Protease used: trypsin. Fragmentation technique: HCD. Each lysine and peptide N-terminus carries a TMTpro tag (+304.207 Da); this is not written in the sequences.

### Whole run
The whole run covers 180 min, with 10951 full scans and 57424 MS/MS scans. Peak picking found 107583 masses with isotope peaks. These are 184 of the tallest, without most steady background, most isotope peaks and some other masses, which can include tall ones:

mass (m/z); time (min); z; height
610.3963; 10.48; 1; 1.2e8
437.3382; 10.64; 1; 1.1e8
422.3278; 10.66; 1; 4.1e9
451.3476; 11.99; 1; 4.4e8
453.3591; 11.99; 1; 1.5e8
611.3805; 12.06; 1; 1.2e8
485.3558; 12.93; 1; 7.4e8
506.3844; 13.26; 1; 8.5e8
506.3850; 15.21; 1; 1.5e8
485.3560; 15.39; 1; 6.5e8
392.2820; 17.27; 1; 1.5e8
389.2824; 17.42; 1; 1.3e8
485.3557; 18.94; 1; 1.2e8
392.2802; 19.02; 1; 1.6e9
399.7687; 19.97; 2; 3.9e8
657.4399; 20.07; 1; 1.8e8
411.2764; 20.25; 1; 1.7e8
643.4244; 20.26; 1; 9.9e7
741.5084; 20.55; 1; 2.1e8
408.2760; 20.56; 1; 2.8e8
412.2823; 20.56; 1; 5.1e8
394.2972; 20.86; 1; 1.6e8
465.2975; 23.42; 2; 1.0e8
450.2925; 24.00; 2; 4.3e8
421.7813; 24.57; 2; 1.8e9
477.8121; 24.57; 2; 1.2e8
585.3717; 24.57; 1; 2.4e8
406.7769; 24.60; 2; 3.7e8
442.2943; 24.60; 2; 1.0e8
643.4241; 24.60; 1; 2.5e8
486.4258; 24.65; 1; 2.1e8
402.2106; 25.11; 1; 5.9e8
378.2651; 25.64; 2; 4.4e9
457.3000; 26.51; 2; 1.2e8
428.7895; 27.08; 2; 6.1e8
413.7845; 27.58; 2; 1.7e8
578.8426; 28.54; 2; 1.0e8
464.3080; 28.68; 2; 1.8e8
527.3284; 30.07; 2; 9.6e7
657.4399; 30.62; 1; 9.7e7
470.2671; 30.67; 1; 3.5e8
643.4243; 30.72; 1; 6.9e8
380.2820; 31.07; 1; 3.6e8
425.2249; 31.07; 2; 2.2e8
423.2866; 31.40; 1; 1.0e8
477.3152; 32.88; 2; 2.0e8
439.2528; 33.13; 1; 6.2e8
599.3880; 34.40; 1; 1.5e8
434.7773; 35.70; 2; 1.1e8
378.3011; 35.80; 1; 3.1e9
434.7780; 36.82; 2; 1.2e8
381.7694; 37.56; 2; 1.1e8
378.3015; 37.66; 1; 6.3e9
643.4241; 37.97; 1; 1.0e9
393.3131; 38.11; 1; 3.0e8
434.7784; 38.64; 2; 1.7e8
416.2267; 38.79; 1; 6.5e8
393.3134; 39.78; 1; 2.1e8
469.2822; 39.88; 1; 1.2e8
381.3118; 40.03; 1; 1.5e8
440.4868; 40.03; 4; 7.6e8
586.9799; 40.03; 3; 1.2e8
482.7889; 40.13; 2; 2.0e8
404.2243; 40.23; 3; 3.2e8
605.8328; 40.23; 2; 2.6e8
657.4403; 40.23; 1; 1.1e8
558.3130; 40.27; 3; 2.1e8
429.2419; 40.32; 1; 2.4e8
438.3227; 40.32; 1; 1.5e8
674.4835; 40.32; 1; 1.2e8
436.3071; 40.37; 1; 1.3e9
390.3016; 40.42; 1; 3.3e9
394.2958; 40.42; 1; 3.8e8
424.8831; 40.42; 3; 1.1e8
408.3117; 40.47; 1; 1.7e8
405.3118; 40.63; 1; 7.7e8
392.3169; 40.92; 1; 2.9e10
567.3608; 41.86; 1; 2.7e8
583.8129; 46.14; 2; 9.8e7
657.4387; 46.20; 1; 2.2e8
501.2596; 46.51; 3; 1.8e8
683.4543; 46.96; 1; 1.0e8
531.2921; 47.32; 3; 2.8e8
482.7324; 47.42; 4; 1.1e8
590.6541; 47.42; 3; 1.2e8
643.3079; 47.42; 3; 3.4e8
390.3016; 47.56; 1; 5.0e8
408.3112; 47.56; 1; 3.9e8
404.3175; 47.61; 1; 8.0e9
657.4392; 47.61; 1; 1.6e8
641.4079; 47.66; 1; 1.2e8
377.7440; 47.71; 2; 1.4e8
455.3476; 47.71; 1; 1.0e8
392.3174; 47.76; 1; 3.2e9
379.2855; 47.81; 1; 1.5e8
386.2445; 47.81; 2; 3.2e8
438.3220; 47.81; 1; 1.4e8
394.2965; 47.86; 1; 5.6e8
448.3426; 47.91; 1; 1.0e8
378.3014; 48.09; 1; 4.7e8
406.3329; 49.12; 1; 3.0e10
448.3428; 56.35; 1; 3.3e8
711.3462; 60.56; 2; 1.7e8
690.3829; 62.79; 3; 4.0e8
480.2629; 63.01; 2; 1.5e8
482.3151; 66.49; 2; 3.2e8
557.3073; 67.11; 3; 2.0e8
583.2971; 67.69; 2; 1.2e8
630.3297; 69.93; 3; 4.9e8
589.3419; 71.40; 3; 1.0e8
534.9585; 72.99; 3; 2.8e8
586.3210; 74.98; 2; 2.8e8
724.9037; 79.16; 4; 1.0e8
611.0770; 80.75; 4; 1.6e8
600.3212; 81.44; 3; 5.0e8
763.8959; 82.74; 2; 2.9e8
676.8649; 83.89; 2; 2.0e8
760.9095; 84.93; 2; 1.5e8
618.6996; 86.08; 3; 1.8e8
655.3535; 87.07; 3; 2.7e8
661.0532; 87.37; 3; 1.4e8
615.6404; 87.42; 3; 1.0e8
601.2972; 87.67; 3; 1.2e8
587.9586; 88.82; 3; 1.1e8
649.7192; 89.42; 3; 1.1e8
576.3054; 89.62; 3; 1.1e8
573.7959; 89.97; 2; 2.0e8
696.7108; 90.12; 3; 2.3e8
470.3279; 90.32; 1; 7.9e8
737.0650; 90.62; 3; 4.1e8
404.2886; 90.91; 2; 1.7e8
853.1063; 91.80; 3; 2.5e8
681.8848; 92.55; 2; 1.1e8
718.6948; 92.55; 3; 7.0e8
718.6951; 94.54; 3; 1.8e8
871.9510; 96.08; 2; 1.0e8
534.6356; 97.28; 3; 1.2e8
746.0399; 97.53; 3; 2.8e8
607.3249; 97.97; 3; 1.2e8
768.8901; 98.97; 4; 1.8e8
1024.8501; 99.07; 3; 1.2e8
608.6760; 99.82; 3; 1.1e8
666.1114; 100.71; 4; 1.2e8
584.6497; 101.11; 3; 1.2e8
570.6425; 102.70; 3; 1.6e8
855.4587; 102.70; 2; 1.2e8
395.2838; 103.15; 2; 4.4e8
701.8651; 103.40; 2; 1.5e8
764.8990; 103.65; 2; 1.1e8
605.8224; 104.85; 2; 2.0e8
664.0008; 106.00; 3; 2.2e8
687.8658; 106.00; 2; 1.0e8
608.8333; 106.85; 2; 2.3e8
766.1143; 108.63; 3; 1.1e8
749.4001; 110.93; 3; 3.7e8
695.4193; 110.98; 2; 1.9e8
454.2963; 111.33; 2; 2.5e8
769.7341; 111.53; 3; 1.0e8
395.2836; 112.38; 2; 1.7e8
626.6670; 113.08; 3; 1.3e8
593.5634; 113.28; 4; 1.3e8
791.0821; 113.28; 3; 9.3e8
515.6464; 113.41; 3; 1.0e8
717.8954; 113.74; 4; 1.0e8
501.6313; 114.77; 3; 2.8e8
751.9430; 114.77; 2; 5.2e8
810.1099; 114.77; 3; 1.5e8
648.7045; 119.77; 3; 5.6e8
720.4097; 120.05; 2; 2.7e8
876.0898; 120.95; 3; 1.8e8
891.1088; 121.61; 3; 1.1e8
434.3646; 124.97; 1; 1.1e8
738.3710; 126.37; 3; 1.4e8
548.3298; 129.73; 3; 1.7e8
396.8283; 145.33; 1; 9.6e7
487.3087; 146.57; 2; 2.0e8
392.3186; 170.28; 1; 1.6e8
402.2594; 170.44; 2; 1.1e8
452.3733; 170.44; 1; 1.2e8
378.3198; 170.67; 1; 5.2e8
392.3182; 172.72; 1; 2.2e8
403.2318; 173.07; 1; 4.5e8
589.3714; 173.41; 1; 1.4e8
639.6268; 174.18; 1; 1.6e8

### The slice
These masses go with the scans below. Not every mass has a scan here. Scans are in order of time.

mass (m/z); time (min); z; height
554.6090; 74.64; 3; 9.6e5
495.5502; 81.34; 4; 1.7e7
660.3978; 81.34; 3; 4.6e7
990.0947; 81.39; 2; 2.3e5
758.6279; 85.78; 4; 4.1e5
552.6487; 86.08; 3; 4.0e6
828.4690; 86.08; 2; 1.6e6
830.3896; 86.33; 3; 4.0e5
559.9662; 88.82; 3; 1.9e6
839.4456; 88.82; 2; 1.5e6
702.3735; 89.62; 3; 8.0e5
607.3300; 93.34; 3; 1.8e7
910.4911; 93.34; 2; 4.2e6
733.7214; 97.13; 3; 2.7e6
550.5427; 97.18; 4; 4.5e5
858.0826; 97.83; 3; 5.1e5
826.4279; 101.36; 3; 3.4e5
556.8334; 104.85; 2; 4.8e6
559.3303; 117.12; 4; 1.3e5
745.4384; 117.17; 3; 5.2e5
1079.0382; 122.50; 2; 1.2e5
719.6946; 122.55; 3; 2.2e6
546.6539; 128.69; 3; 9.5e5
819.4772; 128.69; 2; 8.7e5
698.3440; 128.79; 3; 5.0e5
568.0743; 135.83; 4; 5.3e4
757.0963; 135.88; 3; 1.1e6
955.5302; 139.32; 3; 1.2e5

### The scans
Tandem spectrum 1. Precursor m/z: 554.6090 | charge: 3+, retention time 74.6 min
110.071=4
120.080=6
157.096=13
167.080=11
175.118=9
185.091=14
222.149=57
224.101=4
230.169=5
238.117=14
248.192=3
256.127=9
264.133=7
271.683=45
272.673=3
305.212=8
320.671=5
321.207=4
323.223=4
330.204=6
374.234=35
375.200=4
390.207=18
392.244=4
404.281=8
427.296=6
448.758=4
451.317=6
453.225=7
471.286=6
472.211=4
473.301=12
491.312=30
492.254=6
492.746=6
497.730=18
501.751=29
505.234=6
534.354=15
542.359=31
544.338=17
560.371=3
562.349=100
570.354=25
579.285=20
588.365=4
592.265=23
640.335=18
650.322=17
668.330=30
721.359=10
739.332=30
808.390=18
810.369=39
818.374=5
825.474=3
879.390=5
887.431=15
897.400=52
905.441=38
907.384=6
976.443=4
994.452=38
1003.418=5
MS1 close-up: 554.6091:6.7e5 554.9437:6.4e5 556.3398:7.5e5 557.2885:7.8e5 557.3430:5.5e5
Peptide call: VSAPPSAASTFS[+79.9663]R
How sure: toss-up
Close rivals: VSAPPSAAST[+79.9663]FSR [long shot]; VSAPPSAAS[+79.9663]TFSR [long shot]
These differ only in where the modification sits.
Fragment matches, assuming the first:
mz,ion
120.08,imm(F)
175.12,y1
238.12,int(SAP-H2O)
256.13,int(SAP)
305.21,whole tag
404.28,b1
453.23,y9-H3PO4^2
473.30,b2-H2O
491.31,b2
492.25,y4-H3PO4
501.75,y10-H3PO4^2
534.35,a3
544.34,b3-H2O
562.35,b3
579.29,y5-H3PO4
650.32,y6-H3PO4
721.36,y7-H3PO4
808.39,y8-H3PO4
825.47,b6-H2O
905.44,y9-H3PO4
1003.42,y9

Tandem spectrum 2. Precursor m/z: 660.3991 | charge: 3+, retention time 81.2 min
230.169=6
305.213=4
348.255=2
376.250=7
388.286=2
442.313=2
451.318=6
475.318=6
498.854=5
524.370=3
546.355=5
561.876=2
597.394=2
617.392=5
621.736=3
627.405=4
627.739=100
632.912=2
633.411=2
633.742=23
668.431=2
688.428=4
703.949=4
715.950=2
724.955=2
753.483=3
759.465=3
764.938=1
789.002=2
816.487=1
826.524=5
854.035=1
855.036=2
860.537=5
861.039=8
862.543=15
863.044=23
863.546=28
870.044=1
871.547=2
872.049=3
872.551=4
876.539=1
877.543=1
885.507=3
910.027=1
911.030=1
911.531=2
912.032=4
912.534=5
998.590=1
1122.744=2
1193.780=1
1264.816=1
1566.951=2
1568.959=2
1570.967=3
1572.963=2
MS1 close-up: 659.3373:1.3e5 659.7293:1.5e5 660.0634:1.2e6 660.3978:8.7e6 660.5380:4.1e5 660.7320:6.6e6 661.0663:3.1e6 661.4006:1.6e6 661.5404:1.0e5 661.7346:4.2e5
Peptide call: AVAAAAGS[+79.9663]LKK
How sure: near certain
Close rivals: none
Fragment matches:
mz,ion
305.21,whole tag
348.26,a1
376.25,b1
442.31,y2^2
451.32,y1
475.32,b2
498.85,y3^2
546.36,b3
561.88,y5-H3PO4^2
597.39,y6-H3PO4^2
617.39,b4
627.74,precursor-H3PO4^3
632.91,y7-H3PO4^2
633.41,y7-H3PO4^2+i
668.43,y8-H3PO4^2
688.43,b5
703.95,y9-H3PO4^2
715.95,b10-H3PO4^2
753.48,y10-H3PO4^2
759.47,b6
764.94,b10^2
816.49,b7
885.51,b8-H3PO4
998.59,b9-H3PO4
1122.74,y5-H3PO4
1193.78,y6-H3PO4
1264.82,y7-H3PO4

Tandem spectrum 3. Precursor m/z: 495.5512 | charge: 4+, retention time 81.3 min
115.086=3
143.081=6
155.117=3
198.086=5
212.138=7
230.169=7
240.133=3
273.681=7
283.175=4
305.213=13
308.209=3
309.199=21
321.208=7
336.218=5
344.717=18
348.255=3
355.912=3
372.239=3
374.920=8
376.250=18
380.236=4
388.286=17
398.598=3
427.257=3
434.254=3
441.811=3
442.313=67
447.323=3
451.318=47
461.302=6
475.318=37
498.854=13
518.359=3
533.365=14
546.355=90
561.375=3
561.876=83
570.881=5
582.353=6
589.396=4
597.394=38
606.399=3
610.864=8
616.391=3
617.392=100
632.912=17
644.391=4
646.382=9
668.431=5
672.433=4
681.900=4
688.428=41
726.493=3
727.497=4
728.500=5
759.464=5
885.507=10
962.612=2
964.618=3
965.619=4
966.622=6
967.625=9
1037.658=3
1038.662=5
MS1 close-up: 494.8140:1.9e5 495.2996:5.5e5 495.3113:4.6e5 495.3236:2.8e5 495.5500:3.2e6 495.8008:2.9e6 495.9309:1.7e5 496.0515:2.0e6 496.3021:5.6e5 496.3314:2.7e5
Same neutral mass as scan 2, at another charge and at about the same time. Shared peaks include scan 2's b2, b3, b4, b5, b6, y1, y2^2 and y3^2.
Peptide call: AVAAAAGS[+79.9663]LKK
How sure: near certain
Close rivals: none
Fragment matches:
mz,ion
115.09,int(AA-CO)
143.08,int(AA)
305.21,whole tag
348.26,a1
376.25,b1
442.31,y2^2
447.32,a2
451.32,y1
475.32,b2
498.85,y3^2
518.36,a3
533.37,y4-H3PO4^2
546.36,b3
561.88,y5-H3PO4^2
582.35,y4^2
589.40,a4
597.39,y6-H3PO4^2
610.86,y5^2
617.39,b4
632.91,y7-H3PO4^2
646.38,y6^2
668.43,y8-H3PO4^2
681.90,y7^2
688.43,b5
759.46,b6
885.51,b8-H3PO4

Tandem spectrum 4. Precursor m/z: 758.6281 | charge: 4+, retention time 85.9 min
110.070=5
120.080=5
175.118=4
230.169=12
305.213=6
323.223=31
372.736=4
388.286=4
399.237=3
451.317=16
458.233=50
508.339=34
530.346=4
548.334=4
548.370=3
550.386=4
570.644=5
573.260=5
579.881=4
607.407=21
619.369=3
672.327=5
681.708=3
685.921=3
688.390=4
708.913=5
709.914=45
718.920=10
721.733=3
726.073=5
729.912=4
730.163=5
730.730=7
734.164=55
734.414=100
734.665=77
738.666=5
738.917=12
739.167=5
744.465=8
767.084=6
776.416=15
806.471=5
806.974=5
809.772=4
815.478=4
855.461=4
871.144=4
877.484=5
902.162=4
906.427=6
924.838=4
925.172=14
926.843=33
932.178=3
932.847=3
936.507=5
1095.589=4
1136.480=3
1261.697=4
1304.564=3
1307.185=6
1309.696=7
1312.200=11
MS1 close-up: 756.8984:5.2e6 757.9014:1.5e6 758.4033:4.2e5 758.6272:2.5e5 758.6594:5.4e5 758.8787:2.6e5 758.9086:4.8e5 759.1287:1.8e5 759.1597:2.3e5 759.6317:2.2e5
Peptide call: RKPS[+79.9663]VPDTASPADDSFVDPGER
How sure: very likely
Close rivals: none
Fragment matches:
mz,ion
120.08,imm(F)
175.12,y1
305.21,whole tag
458.23,y4
530.35,b4-H3PO4^2
573.26,y5
579.88,b5-H3PO4^2
672.33,y6
685.92,b7-H3PO4^2
815.48,b10-H3PO4^2
855.46,b10-H2O^2
906.43,y8
1136.48,y10
1304.56,y12

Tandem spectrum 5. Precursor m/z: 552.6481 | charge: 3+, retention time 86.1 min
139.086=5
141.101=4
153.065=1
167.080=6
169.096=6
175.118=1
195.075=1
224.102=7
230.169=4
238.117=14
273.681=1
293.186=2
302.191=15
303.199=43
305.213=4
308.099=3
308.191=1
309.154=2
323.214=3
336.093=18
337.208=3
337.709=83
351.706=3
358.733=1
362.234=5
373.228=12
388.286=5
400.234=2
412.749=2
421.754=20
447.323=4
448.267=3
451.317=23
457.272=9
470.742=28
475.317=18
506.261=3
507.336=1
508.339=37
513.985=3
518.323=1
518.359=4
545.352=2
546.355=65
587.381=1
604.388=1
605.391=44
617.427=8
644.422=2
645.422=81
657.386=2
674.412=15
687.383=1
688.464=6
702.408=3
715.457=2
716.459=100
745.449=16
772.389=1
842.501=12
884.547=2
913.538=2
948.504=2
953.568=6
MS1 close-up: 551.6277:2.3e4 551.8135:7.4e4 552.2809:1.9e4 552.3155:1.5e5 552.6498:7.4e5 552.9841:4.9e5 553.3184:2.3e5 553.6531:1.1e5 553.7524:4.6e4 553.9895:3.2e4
Peptide call: GLAVAPAS[+79.9663]PGK
How sure: near certain
Close rivals: none
Fragment matches:
mz,ion
141.10,int(AP-CO)
169.10,int(AP)
303.20,y3^2
305.21,whole tag
336.09,int(PAS[+79.9663])
337.71,y4-H3PO4^2
362.23,b1
373.23,y5-H3PO4^2
421.75,y6-H3PO4^2
447.32,a2
451.32,y1
457.27,y7-H3PO4^2
470.74,y6^2
475.32,b2
506.26,y7^2
508.34,y2
518.36,a3
546.36,b3
587.38,y3-H2O
605.39,y3
617.43,a4
645.42,b4
674.41,y4-H3PO4
688.46,a5
716.46,b5
745.45,y5-H3PO4
772.39,y4
842.50,y6-H3PO4
884.55,b7
913.54,y7-H3PO4
953.57,b8-H3PO4

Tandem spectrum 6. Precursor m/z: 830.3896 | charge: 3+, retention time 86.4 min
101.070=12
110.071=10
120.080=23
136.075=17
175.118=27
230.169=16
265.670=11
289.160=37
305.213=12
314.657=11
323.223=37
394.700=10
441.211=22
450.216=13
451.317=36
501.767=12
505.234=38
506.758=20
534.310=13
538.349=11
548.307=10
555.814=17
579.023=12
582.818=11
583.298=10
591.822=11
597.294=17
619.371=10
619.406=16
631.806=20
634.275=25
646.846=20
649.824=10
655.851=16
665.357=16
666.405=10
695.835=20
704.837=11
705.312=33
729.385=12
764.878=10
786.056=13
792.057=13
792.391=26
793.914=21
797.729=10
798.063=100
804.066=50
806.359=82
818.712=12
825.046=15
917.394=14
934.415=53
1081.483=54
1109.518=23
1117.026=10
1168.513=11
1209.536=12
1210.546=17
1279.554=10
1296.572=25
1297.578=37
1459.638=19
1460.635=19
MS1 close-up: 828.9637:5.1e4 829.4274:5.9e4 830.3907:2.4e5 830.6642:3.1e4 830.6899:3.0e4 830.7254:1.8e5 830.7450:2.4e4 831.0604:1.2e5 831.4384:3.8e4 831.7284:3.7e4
Peptide call: RS[+79.9663]TSTLYSQFQTAESENR
How sure: very likely
Close rivals: RSTS[+79.9663]TLYSQFQTAESENR [long shot]
These differ only in where the modification sits.
Fragment matches, assuming the first:
mz,ion
101.07,imm(Q)
120.08,imm(F)
136.08,imm(Y)
175.12,y1
265.67,b2-H3PO4^2
289.16,y2
305.21,whole tag
314.66,b2^2
450.22,b5-H2O^2
505.23,y4
506.76,b6-H2O^2
548.31,b7-H3PO4^2
591.82,b8-H3PO4^2
597.29,b7^2
631.81,b8-H2O^2
634.28,y5
655.85,b9-H3PO4^2
695.84,b9-H2O^2
704.84,b9^2
705.31,y6
729.39,b10-H3PO4^2
797.73,precursor-H3PO4^3
806.36,y7
917.39,y8-NH3
934.42,y8
1081.48,y9
1209.54,y10
1210.55,y10+i
1279.55,y11-NH3
1296.57,y11
1297.58,y11+i
1459.64,y12
1460.64,y12+i

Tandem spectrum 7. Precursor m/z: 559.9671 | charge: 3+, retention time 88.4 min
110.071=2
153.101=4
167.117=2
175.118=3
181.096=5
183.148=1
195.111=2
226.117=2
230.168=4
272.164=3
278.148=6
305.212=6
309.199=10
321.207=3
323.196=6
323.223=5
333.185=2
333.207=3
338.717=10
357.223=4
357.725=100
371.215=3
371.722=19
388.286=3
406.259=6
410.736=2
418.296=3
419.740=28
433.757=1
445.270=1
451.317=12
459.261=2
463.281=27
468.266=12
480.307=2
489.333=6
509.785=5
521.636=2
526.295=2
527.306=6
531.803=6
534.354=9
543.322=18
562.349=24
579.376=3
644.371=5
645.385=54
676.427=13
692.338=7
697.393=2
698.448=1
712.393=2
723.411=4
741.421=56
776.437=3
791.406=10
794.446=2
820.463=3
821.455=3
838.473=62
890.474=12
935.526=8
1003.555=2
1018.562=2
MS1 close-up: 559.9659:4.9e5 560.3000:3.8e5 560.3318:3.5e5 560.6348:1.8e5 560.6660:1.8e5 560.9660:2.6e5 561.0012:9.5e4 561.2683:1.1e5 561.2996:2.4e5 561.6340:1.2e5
Peptide call: TGVT[+79.9663]PPPTPLGTR
How sure: near certain
Close rivals: none
Fragment matches:
mz,ion
167.12,int(PP-CO)
175.12,y1
195.11,int(PP)
272.16,y5^2
305.21,whole tag
333.19,y3
371.22,y7^2
406.26,b1
410.74,y8-H2O^2
419.74,y8^2
445.27,b2-H2O
459.26,y9-H2O^2
463.28,b2
468.27,y9^2
509.79,y10-H3PO4^2
526.30,y5-NH3
527.31,precursor-H3PO4^3
534.35,a3
543.32,y5
562.35,b3
644.37,y6
645.39,b4-H3PO4
723.41,y7-H2O
741.42,y7
820.46,y8-H2O
838.47,y8
935.53,y9
1018.56,y10-H3PO4

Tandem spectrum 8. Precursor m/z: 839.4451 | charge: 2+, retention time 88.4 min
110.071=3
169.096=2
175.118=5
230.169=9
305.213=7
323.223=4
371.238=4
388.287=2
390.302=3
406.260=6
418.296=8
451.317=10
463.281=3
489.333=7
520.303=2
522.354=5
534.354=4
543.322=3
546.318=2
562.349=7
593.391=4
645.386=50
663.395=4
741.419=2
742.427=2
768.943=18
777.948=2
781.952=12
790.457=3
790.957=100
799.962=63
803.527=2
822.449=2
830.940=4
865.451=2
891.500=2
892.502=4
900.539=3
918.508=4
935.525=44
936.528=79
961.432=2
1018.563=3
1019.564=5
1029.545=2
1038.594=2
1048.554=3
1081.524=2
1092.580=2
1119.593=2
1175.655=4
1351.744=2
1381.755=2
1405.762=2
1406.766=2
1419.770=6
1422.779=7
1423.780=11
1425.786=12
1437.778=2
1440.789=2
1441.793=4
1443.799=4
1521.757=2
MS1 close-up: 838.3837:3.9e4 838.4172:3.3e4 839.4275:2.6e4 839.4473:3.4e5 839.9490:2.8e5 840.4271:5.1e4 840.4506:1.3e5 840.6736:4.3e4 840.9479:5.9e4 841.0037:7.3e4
Same neutral mass as scan 7, at another charge and at about the same time. Recurring here: scan 7's b1, b2, b3, y1, y5, y7 and y9.
Peptide call: TGVT[+79.9663]PPPTPLGTR
How sure: near certain
Close rivals: none
Fragment matches:
mz,ion
175.12,y1
305.21,whole tag
406.26,b1
463.28,b2
534.35,a3
543.32,y5
562.35,b3
645.39,b4-H3PO4
741.42,y7
790.46,precursor-H3PO4^2
918.51,y9-NH3
935.53,y9
1018.56,y10-H3PO4

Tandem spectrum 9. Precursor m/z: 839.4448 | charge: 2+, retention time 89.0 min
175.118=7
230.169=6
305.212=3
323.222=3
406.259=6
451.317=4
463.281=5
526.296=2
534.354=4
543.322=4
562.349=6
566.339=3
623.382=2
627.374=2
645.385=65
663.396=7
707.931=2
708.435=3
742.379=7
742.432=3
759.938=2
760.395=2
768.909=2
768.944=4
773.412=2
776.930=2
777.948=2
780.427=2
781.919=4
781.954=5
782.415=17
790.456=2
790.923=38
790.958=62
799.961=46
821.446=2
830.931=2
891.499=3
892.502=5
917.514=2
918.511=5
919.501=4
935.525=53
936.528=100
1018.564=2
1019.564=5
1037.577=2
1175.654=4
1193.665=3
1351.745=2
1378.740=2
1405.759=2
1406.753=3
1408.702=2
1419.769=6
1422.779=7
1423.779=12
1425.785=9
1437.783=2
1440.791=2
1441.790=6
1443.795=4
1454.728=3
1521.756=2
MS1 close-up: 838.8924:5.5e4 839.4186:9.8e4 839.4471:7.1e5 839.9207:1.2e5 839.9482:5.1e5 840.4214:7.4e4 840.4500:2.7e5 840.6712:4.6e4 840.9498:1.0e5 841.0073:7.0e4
Same precursor as scan 8. The peaks in common include scan 8's b1, b2, b3, y1, y5 and y9.
Peptide call: TGVT[+79.9663]PPPTPLGTR
How sure: near certain
Close rivals: none
Fragment matches:
mz,ion
175.12,y1
305.21,whole tag
406.26,b1
463.28,b2
526.30,y5-NH3
534.35,a3
543.32,y5
562.35,b3
645.39,b4-H3PO4
742.43,b5-H3PO4
790.46,precursor-H3PO4^2
821.45,y8-NH3
830.93,precursor-NH3^2
917.51,y9-H2O
935.53,y9
1018.56,y10-H3PO4

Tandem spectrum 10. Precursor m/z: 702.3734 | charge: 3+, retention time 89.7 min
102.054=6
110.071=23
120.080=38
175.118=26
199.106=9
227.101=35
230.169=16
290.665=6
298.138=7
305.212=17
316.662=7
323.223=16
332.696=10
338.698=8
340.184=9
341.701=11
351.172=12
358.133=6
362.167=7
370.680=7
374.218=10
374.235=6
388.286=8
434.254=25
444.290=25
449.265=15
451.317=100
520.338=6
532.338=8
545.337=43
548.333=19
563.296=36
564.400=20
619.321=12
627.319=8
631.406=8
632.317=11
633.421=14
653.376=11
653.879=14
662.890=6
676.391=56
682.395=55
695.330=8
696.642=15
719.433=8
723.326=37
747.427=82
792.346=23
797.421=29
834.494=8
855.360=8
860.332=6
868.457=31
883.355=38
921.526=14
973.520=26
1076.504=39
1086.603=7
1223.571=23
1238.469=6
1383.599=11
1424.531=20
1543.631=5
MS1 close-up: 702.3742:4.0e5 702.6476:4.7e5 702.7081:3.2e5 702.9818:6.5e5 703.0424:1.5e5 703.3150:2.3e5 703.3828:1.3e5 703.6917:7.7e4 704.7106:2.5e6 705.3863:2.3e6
Peptide call: GSVQAPEISSNS[+79.9663]IK
How sure: very likely
Close rivals: none
Fragment matches:
mz,ion
102.05,imm(E)
298.14,int(APE)
305.21,whole tag
340.18,int(PEI)
374.24,y4-H3PO4^2
449.27,b2
451.32,y1
520.34,a3
548.33,b3
564.40,y2
633.42,y3-H3PO4
676.39,b4
719.43,a5
747.43,b5
834.49,y5-H3PO4
921.53,y6-H3PO4
973.52,b7
1086.60,b8

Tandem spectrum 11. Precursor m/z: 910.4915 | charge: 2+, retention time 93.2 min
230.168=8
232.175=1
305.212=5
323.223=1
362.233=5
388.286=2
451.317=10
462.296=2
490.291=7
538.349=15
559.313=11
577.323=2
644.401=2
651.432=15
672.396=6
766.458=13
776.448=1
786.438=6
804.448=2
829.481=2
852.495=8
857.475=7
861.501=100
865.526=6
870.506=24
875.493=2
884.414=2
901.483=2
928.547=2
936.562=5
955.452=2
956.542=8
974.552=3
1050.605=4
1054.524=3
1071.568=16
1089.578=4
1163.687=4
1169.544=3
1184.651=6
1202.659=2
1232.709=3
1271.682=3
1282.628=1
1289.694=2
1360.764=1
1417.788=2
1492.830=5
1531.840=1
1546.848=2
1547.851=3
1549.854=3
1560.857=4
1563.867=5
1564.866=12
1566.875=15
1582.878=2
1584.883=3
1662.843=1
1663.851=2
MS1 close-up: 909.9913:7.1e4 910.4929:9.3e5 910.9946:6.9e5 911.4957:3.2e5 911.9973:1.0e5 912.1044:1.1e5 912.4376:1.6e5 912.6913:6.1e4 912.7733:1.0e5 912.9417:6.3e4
Peptide call: GQS[+79.9663]LNAVDISK
How sure: near certain
Close rivals: none
Fragment matches:
mz,ion
305.21,whole tag
362.23,b1
451.32,y1
462.30,a2
490.29,b2
538.35,y2
559.31,b3-H3PO4
651.43,y3
672.40,b4-H3PO4
766.46,y4
786.44,b5-H3PO4
857.48,b6-H3PO4
861.50,precursor-H3PO4^2
865.53,y5
884.41,b5
901.48,precursor-H2O^2
936.56,y6
955.45,b6
956.54,b7-H3PO4
1050.61,y7
1054.52,b7
1071.57,b8-H3PO4
1163.69,y8
1169.54,b8
1184.65,b9-H3PO4
1232.71,y9-H3PO4
1271.68,b10-H3PO4
1282.63,b9
1360.76,y10-H3PO4

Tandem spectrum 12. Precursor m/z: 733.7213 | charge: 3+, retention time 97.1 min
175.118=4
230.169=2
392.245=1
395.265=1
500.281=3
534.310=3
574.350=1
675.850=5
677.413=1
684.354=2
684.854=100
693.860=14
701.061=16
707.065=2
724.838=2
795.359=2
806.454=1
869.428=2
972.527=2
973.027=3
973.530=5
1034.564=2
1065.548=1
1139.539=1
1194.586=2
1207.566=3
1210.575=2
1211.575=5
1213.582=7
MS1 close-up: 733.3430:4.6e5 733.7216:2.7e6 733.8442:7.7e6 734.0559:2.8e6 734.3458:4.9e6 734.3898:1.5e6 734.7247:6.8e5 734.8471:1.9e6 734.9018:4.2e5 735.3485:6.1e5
Peptide call: TTAVEIDYDS[+79.9663]LKR
How sure: very likely
Close rivals: none
Fragment matches:
mz,ion
175.12,y1
395.27,y4-H3PO4^2
534.31,y6-H3PO4^2
677.41,b4
701.06,precursor-H3PO4^3
806.45,b5
1034.56,b7

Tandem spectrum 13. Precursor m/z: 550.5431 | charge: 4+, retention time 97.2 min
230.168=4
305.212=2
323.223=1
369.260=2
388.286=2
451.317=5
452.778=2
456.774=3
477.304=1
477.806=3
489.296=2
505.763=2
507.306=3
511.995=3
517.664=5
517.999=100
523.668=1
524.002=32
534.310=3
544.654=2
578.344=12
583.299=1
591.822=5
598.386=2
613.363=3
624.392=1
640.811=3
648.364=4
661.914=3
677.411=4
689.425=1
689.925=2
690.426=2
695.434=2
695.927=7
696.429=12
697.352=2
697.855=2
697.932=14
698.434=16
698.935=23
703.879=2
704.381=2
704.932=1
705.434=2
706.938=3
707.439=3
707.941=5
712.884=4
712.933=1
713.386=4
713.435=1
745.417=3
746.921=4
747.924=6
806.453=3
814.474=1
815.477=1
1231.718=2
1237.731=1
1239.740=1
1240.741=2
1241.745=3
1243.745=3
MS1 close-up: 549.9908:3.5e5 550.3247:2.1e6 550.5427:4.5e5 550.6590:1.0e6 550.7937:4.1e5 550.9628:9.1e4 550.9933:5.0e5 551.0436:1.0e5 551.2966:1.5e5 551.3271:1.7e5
Peptide call: TTAVEIDYDS[+79.9663]LKR
How sure: likely
Close rivals: none
Fragment matches:
mz,ion
305.21,whole tag
452.78,y5-H3PO4^2
489.30,b2-H2O
507.31,b2
534.31,y6-H3PO4^2
578.34,b3
583.30,y6^2
591.82,y7-H3PO4^2
640.81,y7^2
648.36,y8-H3PO4^2
677.41,b4
697.35,y8^2
697.86,y8^2+i
712.88,y9-H3PO4^2
713.39,y9-H3PO4^2+i
806.45,b5

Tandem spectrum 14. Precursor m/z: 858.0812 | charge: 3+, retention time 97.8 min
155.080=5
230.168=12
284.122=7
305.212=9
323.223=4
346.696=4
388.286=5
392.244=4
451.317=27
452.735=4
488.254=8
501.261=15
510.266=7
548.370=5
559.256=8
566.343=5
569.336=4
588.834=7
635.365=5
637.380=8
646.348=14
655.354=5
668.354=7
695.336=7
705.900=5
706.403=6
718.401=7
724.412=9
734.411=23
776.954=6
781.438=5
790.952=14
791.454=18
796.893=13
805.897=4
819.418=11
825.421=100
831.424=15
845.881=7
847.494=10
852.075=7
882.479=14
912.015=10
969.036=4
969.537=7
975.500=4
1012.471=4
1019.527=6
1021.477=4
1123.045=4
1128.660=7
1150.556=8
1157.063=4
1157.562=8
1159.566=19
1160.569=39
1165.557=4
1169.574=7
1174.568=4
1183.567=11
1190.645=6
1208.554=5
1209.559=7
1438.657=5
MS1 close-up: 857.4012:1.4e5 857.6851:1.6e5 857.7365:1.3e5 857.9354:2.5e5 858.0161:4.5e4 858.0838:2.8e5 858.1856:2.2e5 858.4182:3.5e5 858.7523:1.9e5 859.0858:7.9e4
Peptide call: SFEILRGS[+79.9663]DGEDSASGEK
How sure: very likely
Close rivals: none
Fragment matches:
mz,ion
305.21,whole tag
392.24,b1
451.32,y1
588.83,b8-H3PO4^2
637.38,y3
646.35,b9-H3PO4^2
668.35,b3
695.34,b9^2
706.40,y4-H2O
724.41,y4
781.44,b4
796.89,b12-H3PO4^2
825.42,precursor-H3PO4^3
845.88,b12^2
852.08,precursor-H2O^3
882.48,y6
1012.47,b17-H3PO4^2
1165.56,y9-H2O
1183.57,y9

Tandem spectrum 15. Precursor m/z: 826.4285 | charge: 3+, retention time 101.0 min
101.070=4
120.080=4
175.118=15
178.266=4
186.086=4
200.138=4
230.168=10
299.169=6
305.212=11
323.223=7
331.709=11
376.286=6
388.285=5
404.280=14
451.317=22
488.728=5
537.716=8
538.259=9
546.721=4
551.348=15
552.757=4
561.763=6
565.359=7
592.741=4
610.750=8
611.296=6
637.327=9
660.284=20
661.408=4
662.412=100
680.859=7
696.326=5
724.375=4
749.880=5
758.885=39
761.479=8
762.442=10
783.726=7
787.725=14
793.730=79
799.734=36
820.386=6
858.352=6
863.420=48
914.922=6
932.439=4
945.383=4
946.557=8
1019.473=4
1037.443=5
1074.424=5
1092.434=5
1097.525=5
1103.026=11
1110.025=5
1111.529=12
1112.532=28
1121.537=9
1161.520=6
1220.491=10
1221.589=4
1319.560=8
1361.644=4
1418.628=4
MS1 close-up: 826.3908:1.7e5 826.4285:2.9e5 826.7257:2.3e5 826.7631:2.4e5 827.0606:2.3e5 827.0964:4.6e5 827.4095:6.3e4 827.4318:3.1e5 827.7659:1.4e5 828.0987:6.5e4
Peptide call: TSES[+79.9663]SSEQVVLGQVPNK
How sure: toss-up
Close rivals: TS[+79.9663]ESSSEQVVLGQVPNK [long shot]; TSESS[+79.9663]SEQVVLGQVPNK [long shot]; T[+79.9663]SESSSEQVVLGQVPNK [long shot]
These differ only in where the modification sits.
Fragment matches, assuming the first:
mz,ion
101.07,imm(Q)
299.17,int(LGQ)
305.21,whole tag
331.71,y3^2
451.32,y1
565.36,y2
662.41,y3
761.48,y4
858.35,b5-H2O
945.38,b6-H2O
946.56,y6
1074.42,b7-H2O
1092.43,b7
1220.49,b8
1221.59,b9-H3PO4
1319.56,b9
1418.63,b10

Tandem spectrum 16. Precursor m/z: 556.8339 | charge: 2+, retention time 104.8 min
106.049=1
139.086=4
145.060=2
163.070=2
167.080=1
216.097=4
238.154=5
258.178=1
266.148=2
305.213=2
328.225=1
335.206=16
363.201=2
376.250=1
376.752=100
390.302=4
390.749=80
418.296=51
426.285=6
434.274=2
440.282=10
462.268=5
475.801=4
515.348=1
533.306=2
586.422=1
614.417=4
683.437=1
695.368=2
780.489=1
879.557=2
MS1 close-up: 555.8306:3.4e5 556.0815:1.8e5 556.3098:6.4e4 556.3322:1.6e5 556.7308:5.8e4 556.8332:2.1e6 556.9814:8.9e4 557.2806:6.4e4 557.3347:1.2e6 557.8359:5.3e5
Peptide call: LPVS[-18.0106]PVAGS
How sure: very likely
Close rivals: none
Fragment matches:
mz,ion
106.05,y1
145.06,y2-H2O
163.07,y2
216.10,y3-H2O
266.15,int(PVS[-18.0106])
305.21,whole tag
363.20,int(PVS[-18.0106]P)
390.30,a1
418.30,b1
462.27,int(PVS[-18.0106]PV)
515.35,b2
533.31,int(PVS[-18.0106]PVA)
586.42,a3
614.42,b3
683.44,b4
695.37,y8
780.49,b5
879.56,b6

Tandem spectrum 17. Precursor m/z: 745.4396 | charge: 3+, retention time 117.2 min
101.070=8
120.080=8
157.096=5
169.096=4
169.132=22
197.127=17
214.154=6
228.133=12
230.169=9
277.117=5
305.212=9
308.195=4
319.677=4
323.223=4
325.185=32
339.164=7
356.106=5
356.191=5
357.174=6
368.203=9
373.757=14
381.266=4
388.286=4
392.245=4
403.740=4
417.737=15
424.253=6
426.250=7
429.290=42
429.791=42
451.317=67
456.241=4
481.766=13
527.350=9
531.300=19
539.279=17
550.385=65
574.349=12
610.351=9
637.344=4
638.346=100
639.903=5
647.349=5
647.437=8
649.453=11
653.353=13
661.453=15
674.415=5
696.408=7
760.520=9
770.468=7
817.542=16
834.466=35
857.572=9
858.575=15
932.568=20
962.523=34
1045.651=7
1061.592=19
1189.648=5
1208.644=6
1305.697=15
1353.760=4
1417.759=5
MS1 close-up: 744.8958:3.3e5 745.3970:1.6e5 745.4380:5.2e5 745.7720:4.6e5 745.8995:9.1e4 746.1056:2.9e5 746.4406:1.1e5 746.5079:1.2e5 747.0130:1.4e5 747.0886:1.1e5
Peptide call: SM[+15.9949]VPVQVQLDAPVVK
How sure: near certain
Close rivals: none
Fragment matches:
mz,ion
101.07,imm(Q)
169.10,int(AP)
169.13,int(VP-CO)
197.13,int(VP)
228.13,int(VQ)
305.21,whole tag
325.19,int(PVQ)
356.19,int(QVQ)
357.17,int(QLD)
373.76,y4^2
392.25,b1
424.25,int(VPVQ)
451.32,y1
456.24,int(VQLD)
539.28,b2
550.39,y2
574.35,b3-CH4SO
610.35,a3
638.35,b3
649.45,y3
770.47,b5-CH4SO
817.54,y5
834.47,b5
932.57,y6
962.52,b6
1045.65,y7
1061.59,b7
1189.65,b8
1353.76,b10-CH4SO
1417.76,b10

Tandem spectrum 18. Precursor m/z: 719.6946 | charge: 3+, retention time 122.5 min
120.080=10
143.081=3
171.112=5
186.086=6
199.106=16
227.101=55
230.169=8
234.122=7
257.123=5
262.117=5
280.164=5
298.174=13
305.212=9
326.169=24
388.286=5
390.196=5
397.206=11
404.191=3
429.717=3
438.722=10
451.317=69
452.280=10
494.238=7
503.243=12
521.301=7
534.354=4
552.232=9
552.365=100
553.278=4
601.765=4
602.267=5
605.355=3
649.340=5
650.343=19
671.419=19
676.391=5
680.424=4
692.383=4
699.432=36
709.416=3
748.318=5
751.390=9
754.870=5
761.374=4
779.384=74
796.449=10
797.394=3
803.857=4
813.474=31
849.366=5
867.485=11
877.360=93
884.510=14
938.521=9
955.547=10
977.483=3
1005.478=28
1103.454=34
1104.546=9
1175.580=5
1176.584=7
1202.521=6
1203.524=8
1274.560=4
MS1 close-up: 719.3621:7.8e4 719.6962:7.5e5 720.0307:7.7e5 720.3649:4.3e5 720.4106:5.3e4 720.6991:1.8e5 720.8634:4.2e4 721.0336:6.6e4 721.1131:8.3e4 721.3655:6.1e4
Peptide call: FS[+79.9663]EEPEVAANFTK
How sure: near certain
Close rivals: none
Fragment matches:
mz,ion
120.08,imm(F)
143.08,int(AA)
171.11,int(VA)
186.09,int(AN)
199.11,int(EP-CO)
227.10,int(EP)
234.12,int(NF-CO)
257.12,int(AAN)
262.12,int(NF)
305.21,whole tag
326.17,int(PEV)
397.21,int(PEVA)
404.19,int(AANF)
451.32,y1
452.28,b1
521.30,b2-H3PO4
534.35,y2-H2O
552.37,y2
650.34,b3-H3PO4
699.43,y3
748.32,b3
779.38,b4-H3PO4
796.45,y4-NH3
813.47,y4
849.37,a4
867.49,y5-NH3
877.36,b4
884.51,y5
938.52,y6-NH3
955.55,y6
1005.48,b6-H3PO4
1103.45,b6
1104.55,b7-H3PO4
1175.58,b8-H3PO4
1176.58,b8-H3PO4+i
1202.52,b7
1203.52,b7+i

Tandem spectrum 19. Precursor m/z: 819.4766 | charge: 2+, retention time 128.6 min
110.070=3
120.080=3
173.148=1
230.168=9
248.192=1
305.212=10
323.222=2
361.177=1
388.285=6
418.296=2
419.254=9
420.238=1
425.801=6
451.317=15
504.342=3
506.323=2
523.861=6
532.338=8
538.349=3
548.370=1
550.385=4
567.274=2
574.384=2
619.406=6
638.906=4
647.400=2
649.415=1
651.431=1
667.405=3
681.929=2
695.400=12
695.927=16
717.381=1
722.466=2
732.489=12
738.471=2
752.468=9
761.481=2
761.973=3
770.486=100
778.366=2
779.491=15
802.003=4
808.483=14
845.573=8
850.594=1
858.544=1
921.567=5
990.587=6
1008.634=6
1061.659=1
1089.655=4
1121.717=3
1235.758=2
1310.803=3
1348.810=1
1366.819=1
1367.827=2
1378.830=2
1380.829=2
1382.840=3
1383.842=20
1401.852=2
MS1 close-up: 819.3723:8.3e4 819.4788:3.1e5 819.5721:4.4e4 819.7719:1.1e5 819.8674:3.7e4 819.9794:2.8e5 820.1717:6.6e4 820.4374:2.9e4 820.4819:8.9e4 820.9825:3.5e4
Peptide call: NLYIIS[+79.9663]VK
How sure: near certain
Close rivals: none
Fragment matches:
mz,ion
305.21,whole tag
419.25,b1
451.32,y1
504.34,a2
532.34,b2
550.39,y2
619.41,y3-H3PO4
667.41,a3
695.40,b3
717.38,y3
732.49,y4-H3PO4
770.49,precursor-H3PO4^2
808.48,b4
845.57,y5-H3PO4
921.57,b5
990.59,b6-H3PO4
1008.63,y6-H3PO4
1089.66,b7-H3PO4
1121.72,y7-H3PO4

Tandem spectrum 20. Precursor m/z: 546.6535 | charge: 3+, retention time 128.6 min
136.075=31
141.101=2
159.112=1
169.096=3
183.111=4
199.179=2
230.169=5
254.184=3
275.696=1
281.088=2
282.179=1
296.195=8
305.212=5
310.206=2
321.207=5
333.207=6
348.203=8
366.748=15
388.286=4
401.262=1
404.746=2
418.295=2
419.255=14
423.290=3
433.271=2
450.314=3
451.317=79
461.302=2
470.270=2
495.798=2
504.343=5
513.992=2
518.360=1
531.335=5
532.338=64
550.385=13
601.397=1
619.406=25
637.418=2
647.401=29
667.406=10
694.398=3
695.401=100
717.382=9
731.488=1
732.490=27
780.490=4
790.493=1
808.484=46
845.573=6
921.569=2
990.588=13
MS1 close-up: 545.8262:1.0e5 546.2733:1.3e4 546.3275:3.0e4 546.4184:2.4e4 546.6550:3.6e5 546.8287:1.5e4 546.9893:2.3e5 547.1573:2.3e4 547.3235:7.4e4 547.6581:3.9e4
Same neutral mass as scan 19, in a different charge state and at about the same time. Recurring here: that scan's b1, b2, b3, b4, b5, y1, y2 and y3.
Peptide call: NLYIIS[+79.9663]VK
How sure: near certain
Close rivals: none
Fragment matches:
mz,ion
136.08,imm(Y)
275.70,y2^2
281.09,int(IS[+79.9663])
305.21,whole tag
310.21,y3-H3PO4^2
366.75,y4-H3PO4^2
419.26,b1
423.29,y5-H3PO4^2
451.32,y1
504.34,a2
513.99,precursor-H3PO4^3
532.34,b2
550.39,y2
619.41,y3-H3PO4
667.41,a3
695.40,b3
717.38,y3
732.49,y4-H3PO4
780.49,a4
808.48,b4
845.57,y5-H3PO4
921.57,b5
990.59,b6-H3PO4

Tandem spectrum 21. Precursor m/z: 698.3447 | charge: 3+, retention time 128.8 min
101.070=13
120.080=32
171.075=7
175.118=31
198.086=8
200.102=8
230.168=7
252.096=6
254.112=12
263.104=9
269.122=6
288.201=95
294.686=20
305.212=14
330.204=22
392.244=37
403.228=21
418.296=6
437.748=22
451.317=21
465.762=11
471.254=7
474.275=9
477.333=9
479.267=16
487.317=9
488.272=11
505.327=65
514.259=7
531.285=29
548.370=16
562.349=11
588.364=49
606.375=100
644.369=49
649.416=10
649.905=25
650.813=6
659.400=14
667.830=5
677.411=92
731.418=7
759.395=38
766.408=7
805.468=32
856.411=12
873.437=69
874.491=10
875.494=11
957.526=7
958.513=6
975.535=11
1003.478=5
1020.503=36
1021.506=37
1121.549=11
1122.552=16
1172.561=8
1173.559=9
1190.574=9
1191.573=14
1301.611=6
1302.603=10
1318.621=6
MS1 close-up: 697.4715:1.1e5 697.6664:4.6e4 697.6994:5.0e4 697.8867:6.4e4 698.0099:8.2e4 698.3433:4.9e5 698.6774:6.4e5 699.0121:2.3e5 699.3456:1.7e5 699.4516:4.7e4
Peptide call: SITAQS[+79.9663]TFNDLQDLR
How sure: near certain
Close rivals: none
Fragment matches:
mz,ion
101.07,imm(Q)
120.08,imm(F)
175.12,y1
200.10,int(AQ)
288.20,y2
305.21,whole tag
392.24,b1
403.23,y3
477.33,a2
487.32,b2-H2O
505.33,b2
514.26,y4-NH3
531.29,y4
588.36,b3-H2O
606.38,b3
644.37,y5
649.42,a4
659.40,b4-H2O
677.41,b4
759.40,y6
805.47,b5
856.41,y7-NH3
873.44,y7
874.49,b6-H3PO4
875.49,b6-H3PO4+i
975.54,b7-H3PO4
1003.48,y8-NH3
1020.50,y8
1021.51,y8+i
1121.55,y9
1190.57,y10-H3PO4
1318.62,y11-H3PO4

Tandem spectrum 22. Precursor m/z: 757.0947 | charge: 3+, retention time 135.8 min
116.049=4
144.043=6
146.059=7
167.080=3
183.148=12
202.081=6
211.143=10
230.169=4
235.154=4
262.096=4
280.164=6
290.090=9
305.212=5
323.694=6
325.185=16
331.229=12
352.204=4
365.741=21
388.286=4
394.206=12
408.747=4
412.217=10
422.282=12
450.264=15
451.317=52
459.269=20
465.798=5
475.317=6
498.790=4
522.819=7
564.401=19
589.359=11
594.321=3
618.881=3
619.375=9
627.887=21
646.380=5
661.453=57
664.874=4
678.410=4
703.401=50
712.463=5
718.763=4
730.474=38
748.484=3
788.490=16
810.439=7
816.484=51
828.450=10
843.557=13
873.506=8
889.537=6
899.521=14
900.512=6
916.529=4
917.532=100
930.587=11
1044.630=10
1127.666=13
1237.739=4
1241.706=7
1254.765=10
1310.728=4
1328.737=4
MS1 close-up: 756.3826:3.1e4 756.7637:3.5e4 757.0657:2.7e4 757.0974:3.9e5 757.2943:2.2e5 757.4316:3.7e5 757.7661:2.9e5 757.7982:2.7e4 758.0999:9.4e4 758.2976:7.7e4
Peptide call: GLNGGITPLNSIS[+79.9663]PLK
How sure: near certain
Close rivals: none
Fragment matches:
mz,ion
183.15,int(PL-CO)
202.08,int(NS)
211.14,int(PL)
305.21,whole tag
325.19,int(PLN)
331.23,y3^2
365.74,y4-H3PO4^2
412.22,int(PLNS)
422.28,y5-H3PO4^2
451.32,y1
465.80,y6-H3PO4^2
475.32,b2
522.82,y7-H3PO4^2
564.40,y2
589.36,b3
627.89,y9-H3PO4^2
646.38,b4
661.45,y3
678.41,y10-H3PO4^2
703.40,b5
730.47,y4-H3PO4
788.49,a6
810.44,y4-H2O
816.48,b6
828.45,y4
843.56,y5-H3PO4
889.54,a7
899.52,b7-H2O
900.51,b7-NH3
917.53,b7
930.59,y6-H3PO4
1044.63,y7-H3PO4
1127.67,b9
1241.71,b10
1254.77,y9-H3PO4
1310.73,b11-H2O
1328.74,b11

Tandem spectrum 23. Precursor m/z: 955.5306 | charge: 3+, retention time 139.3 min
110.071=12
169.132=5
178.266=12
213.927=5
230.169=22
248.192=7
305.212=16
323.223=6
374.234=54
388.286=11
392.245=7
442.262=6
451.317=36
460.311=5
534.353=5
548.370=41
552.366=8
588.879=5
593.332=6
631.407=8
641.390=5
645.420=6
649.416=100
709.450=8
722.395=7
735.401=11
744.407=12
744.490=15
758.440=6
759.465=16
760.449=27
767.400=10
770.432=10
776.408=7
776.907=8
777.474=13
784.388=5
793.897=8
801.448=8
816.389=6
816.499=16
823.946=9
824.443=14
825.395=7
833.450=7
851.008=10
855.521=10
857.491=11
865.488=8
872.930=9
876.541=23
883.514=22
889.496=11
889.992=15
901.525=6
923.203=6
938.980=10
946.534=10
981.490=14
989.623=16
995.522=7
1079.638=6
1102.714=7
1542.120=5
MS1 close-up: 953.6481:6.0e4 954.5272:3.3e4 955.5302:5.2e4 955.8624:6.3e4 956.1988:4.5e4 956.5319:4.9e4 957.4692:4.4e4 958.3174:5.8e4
Peptide call: S[+79.9663]PGLELPVM[+15.9949]SHTILLVQPTK
How sure: likely
Close rivals: none
Fragment matches:
mz,ion
110.07,imm(H)
305.21,whole tag
451.32,y1
534.35,y2-H2O
552.37,y2
631.41,y3-H2O
641.39,b4-H3PO4
649.42,y3
759.47,y4-H2O
760.45,y4-NH3
770.43,b5-H3PO4
776.41,b12-H3PO4^2
776.91,b12-H3PO4^2+i
777.47,y4
816.39,b12-H2O^2
825.40,b12^2
872.93,b13-H2O^2
876.54,y5
883.51,b6-H3PO4
889.50,b14-H3PO4^2
889.99,b14-H3PO4^2+i
981.49,b6
989.62,y6
1079.64,b8-H3PO4
1102.71,y7

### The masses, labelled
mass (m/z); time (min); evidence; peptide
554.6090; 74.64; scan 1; VSAPPSAASTFS[+79.9663]R (site uncertain)
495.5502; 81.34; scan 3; AVAAAAGS[+79.9663]LKK
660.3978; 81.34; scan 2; AVAAAAGS[+79.9663]LKK
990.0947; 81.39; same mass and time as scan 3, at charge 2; AVAAAAGS[+79.9663]LKK
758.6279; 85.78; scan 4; RKPS[+79.9663]VPDTASPADDSFVDPGER
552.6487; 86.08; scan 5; GLAVAPAS[+79.9663]PGK
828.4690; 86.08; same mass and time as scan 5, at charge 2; GLAVAPAS[+79.9663]PGK
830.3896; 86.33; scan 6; RS[+79.9663]TSTLYSQFQTAESENR (site uncertain)
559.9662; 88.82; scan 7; TGVT[+79.9663]PPPTPLGTR
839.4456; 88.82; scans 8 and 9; TGVT[+79.9663]PPPTPLGTR
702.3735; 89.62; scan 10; GSVQAPEISSNS[+79.9663]IK
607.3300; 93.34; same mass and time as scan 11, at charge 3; GQS[+79.9663]LNAVDISK
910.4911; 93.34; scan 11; GQS[+79.9663]LNAVDISK
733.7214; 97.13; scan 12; TTAVEIDYDS[+79.9663]LKR
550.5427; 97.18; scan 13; TTAVEIDYDS[+79.9663]LKR (uncertain)
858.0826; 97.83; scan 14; SFEILRGS[+79.9663]DGEDSASGEK
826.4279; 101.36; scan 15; TSES[+79.9663]SSEQVVLGQVPNK (site uncertain)
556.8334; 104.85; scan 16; LPVS[-18.0106]PVAGS
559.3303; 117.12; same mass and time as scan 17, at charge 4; SM[+15.9949]VPVQVQLDAPVVK
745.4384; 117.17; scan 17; SM[+15.9949]VPVQVQLDAPVVK
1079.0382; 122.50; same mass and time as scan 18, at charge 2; FS[+79.9663]EEPEVAANFTK
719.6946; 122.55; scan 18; FS[+79.9663]EEPEVAANFTK
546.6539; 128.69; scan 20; NLYIIS[+79.9663]VK
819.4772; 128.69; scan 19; NLYIIS[+79.9663]VK
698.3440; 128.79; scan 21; SITAQS[+79.9663]TFNDLQDLR
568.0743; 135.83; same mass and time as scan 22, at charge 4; GLNGGITPLNSIS[+79.9663]PLK
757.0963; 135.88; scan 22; GLNGGITPLNSIS[+79.9663]PLK
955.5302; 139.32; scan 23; S[+79.9663]PGLELPVM[+15.9949]SHTILLVQPTK (uncertain)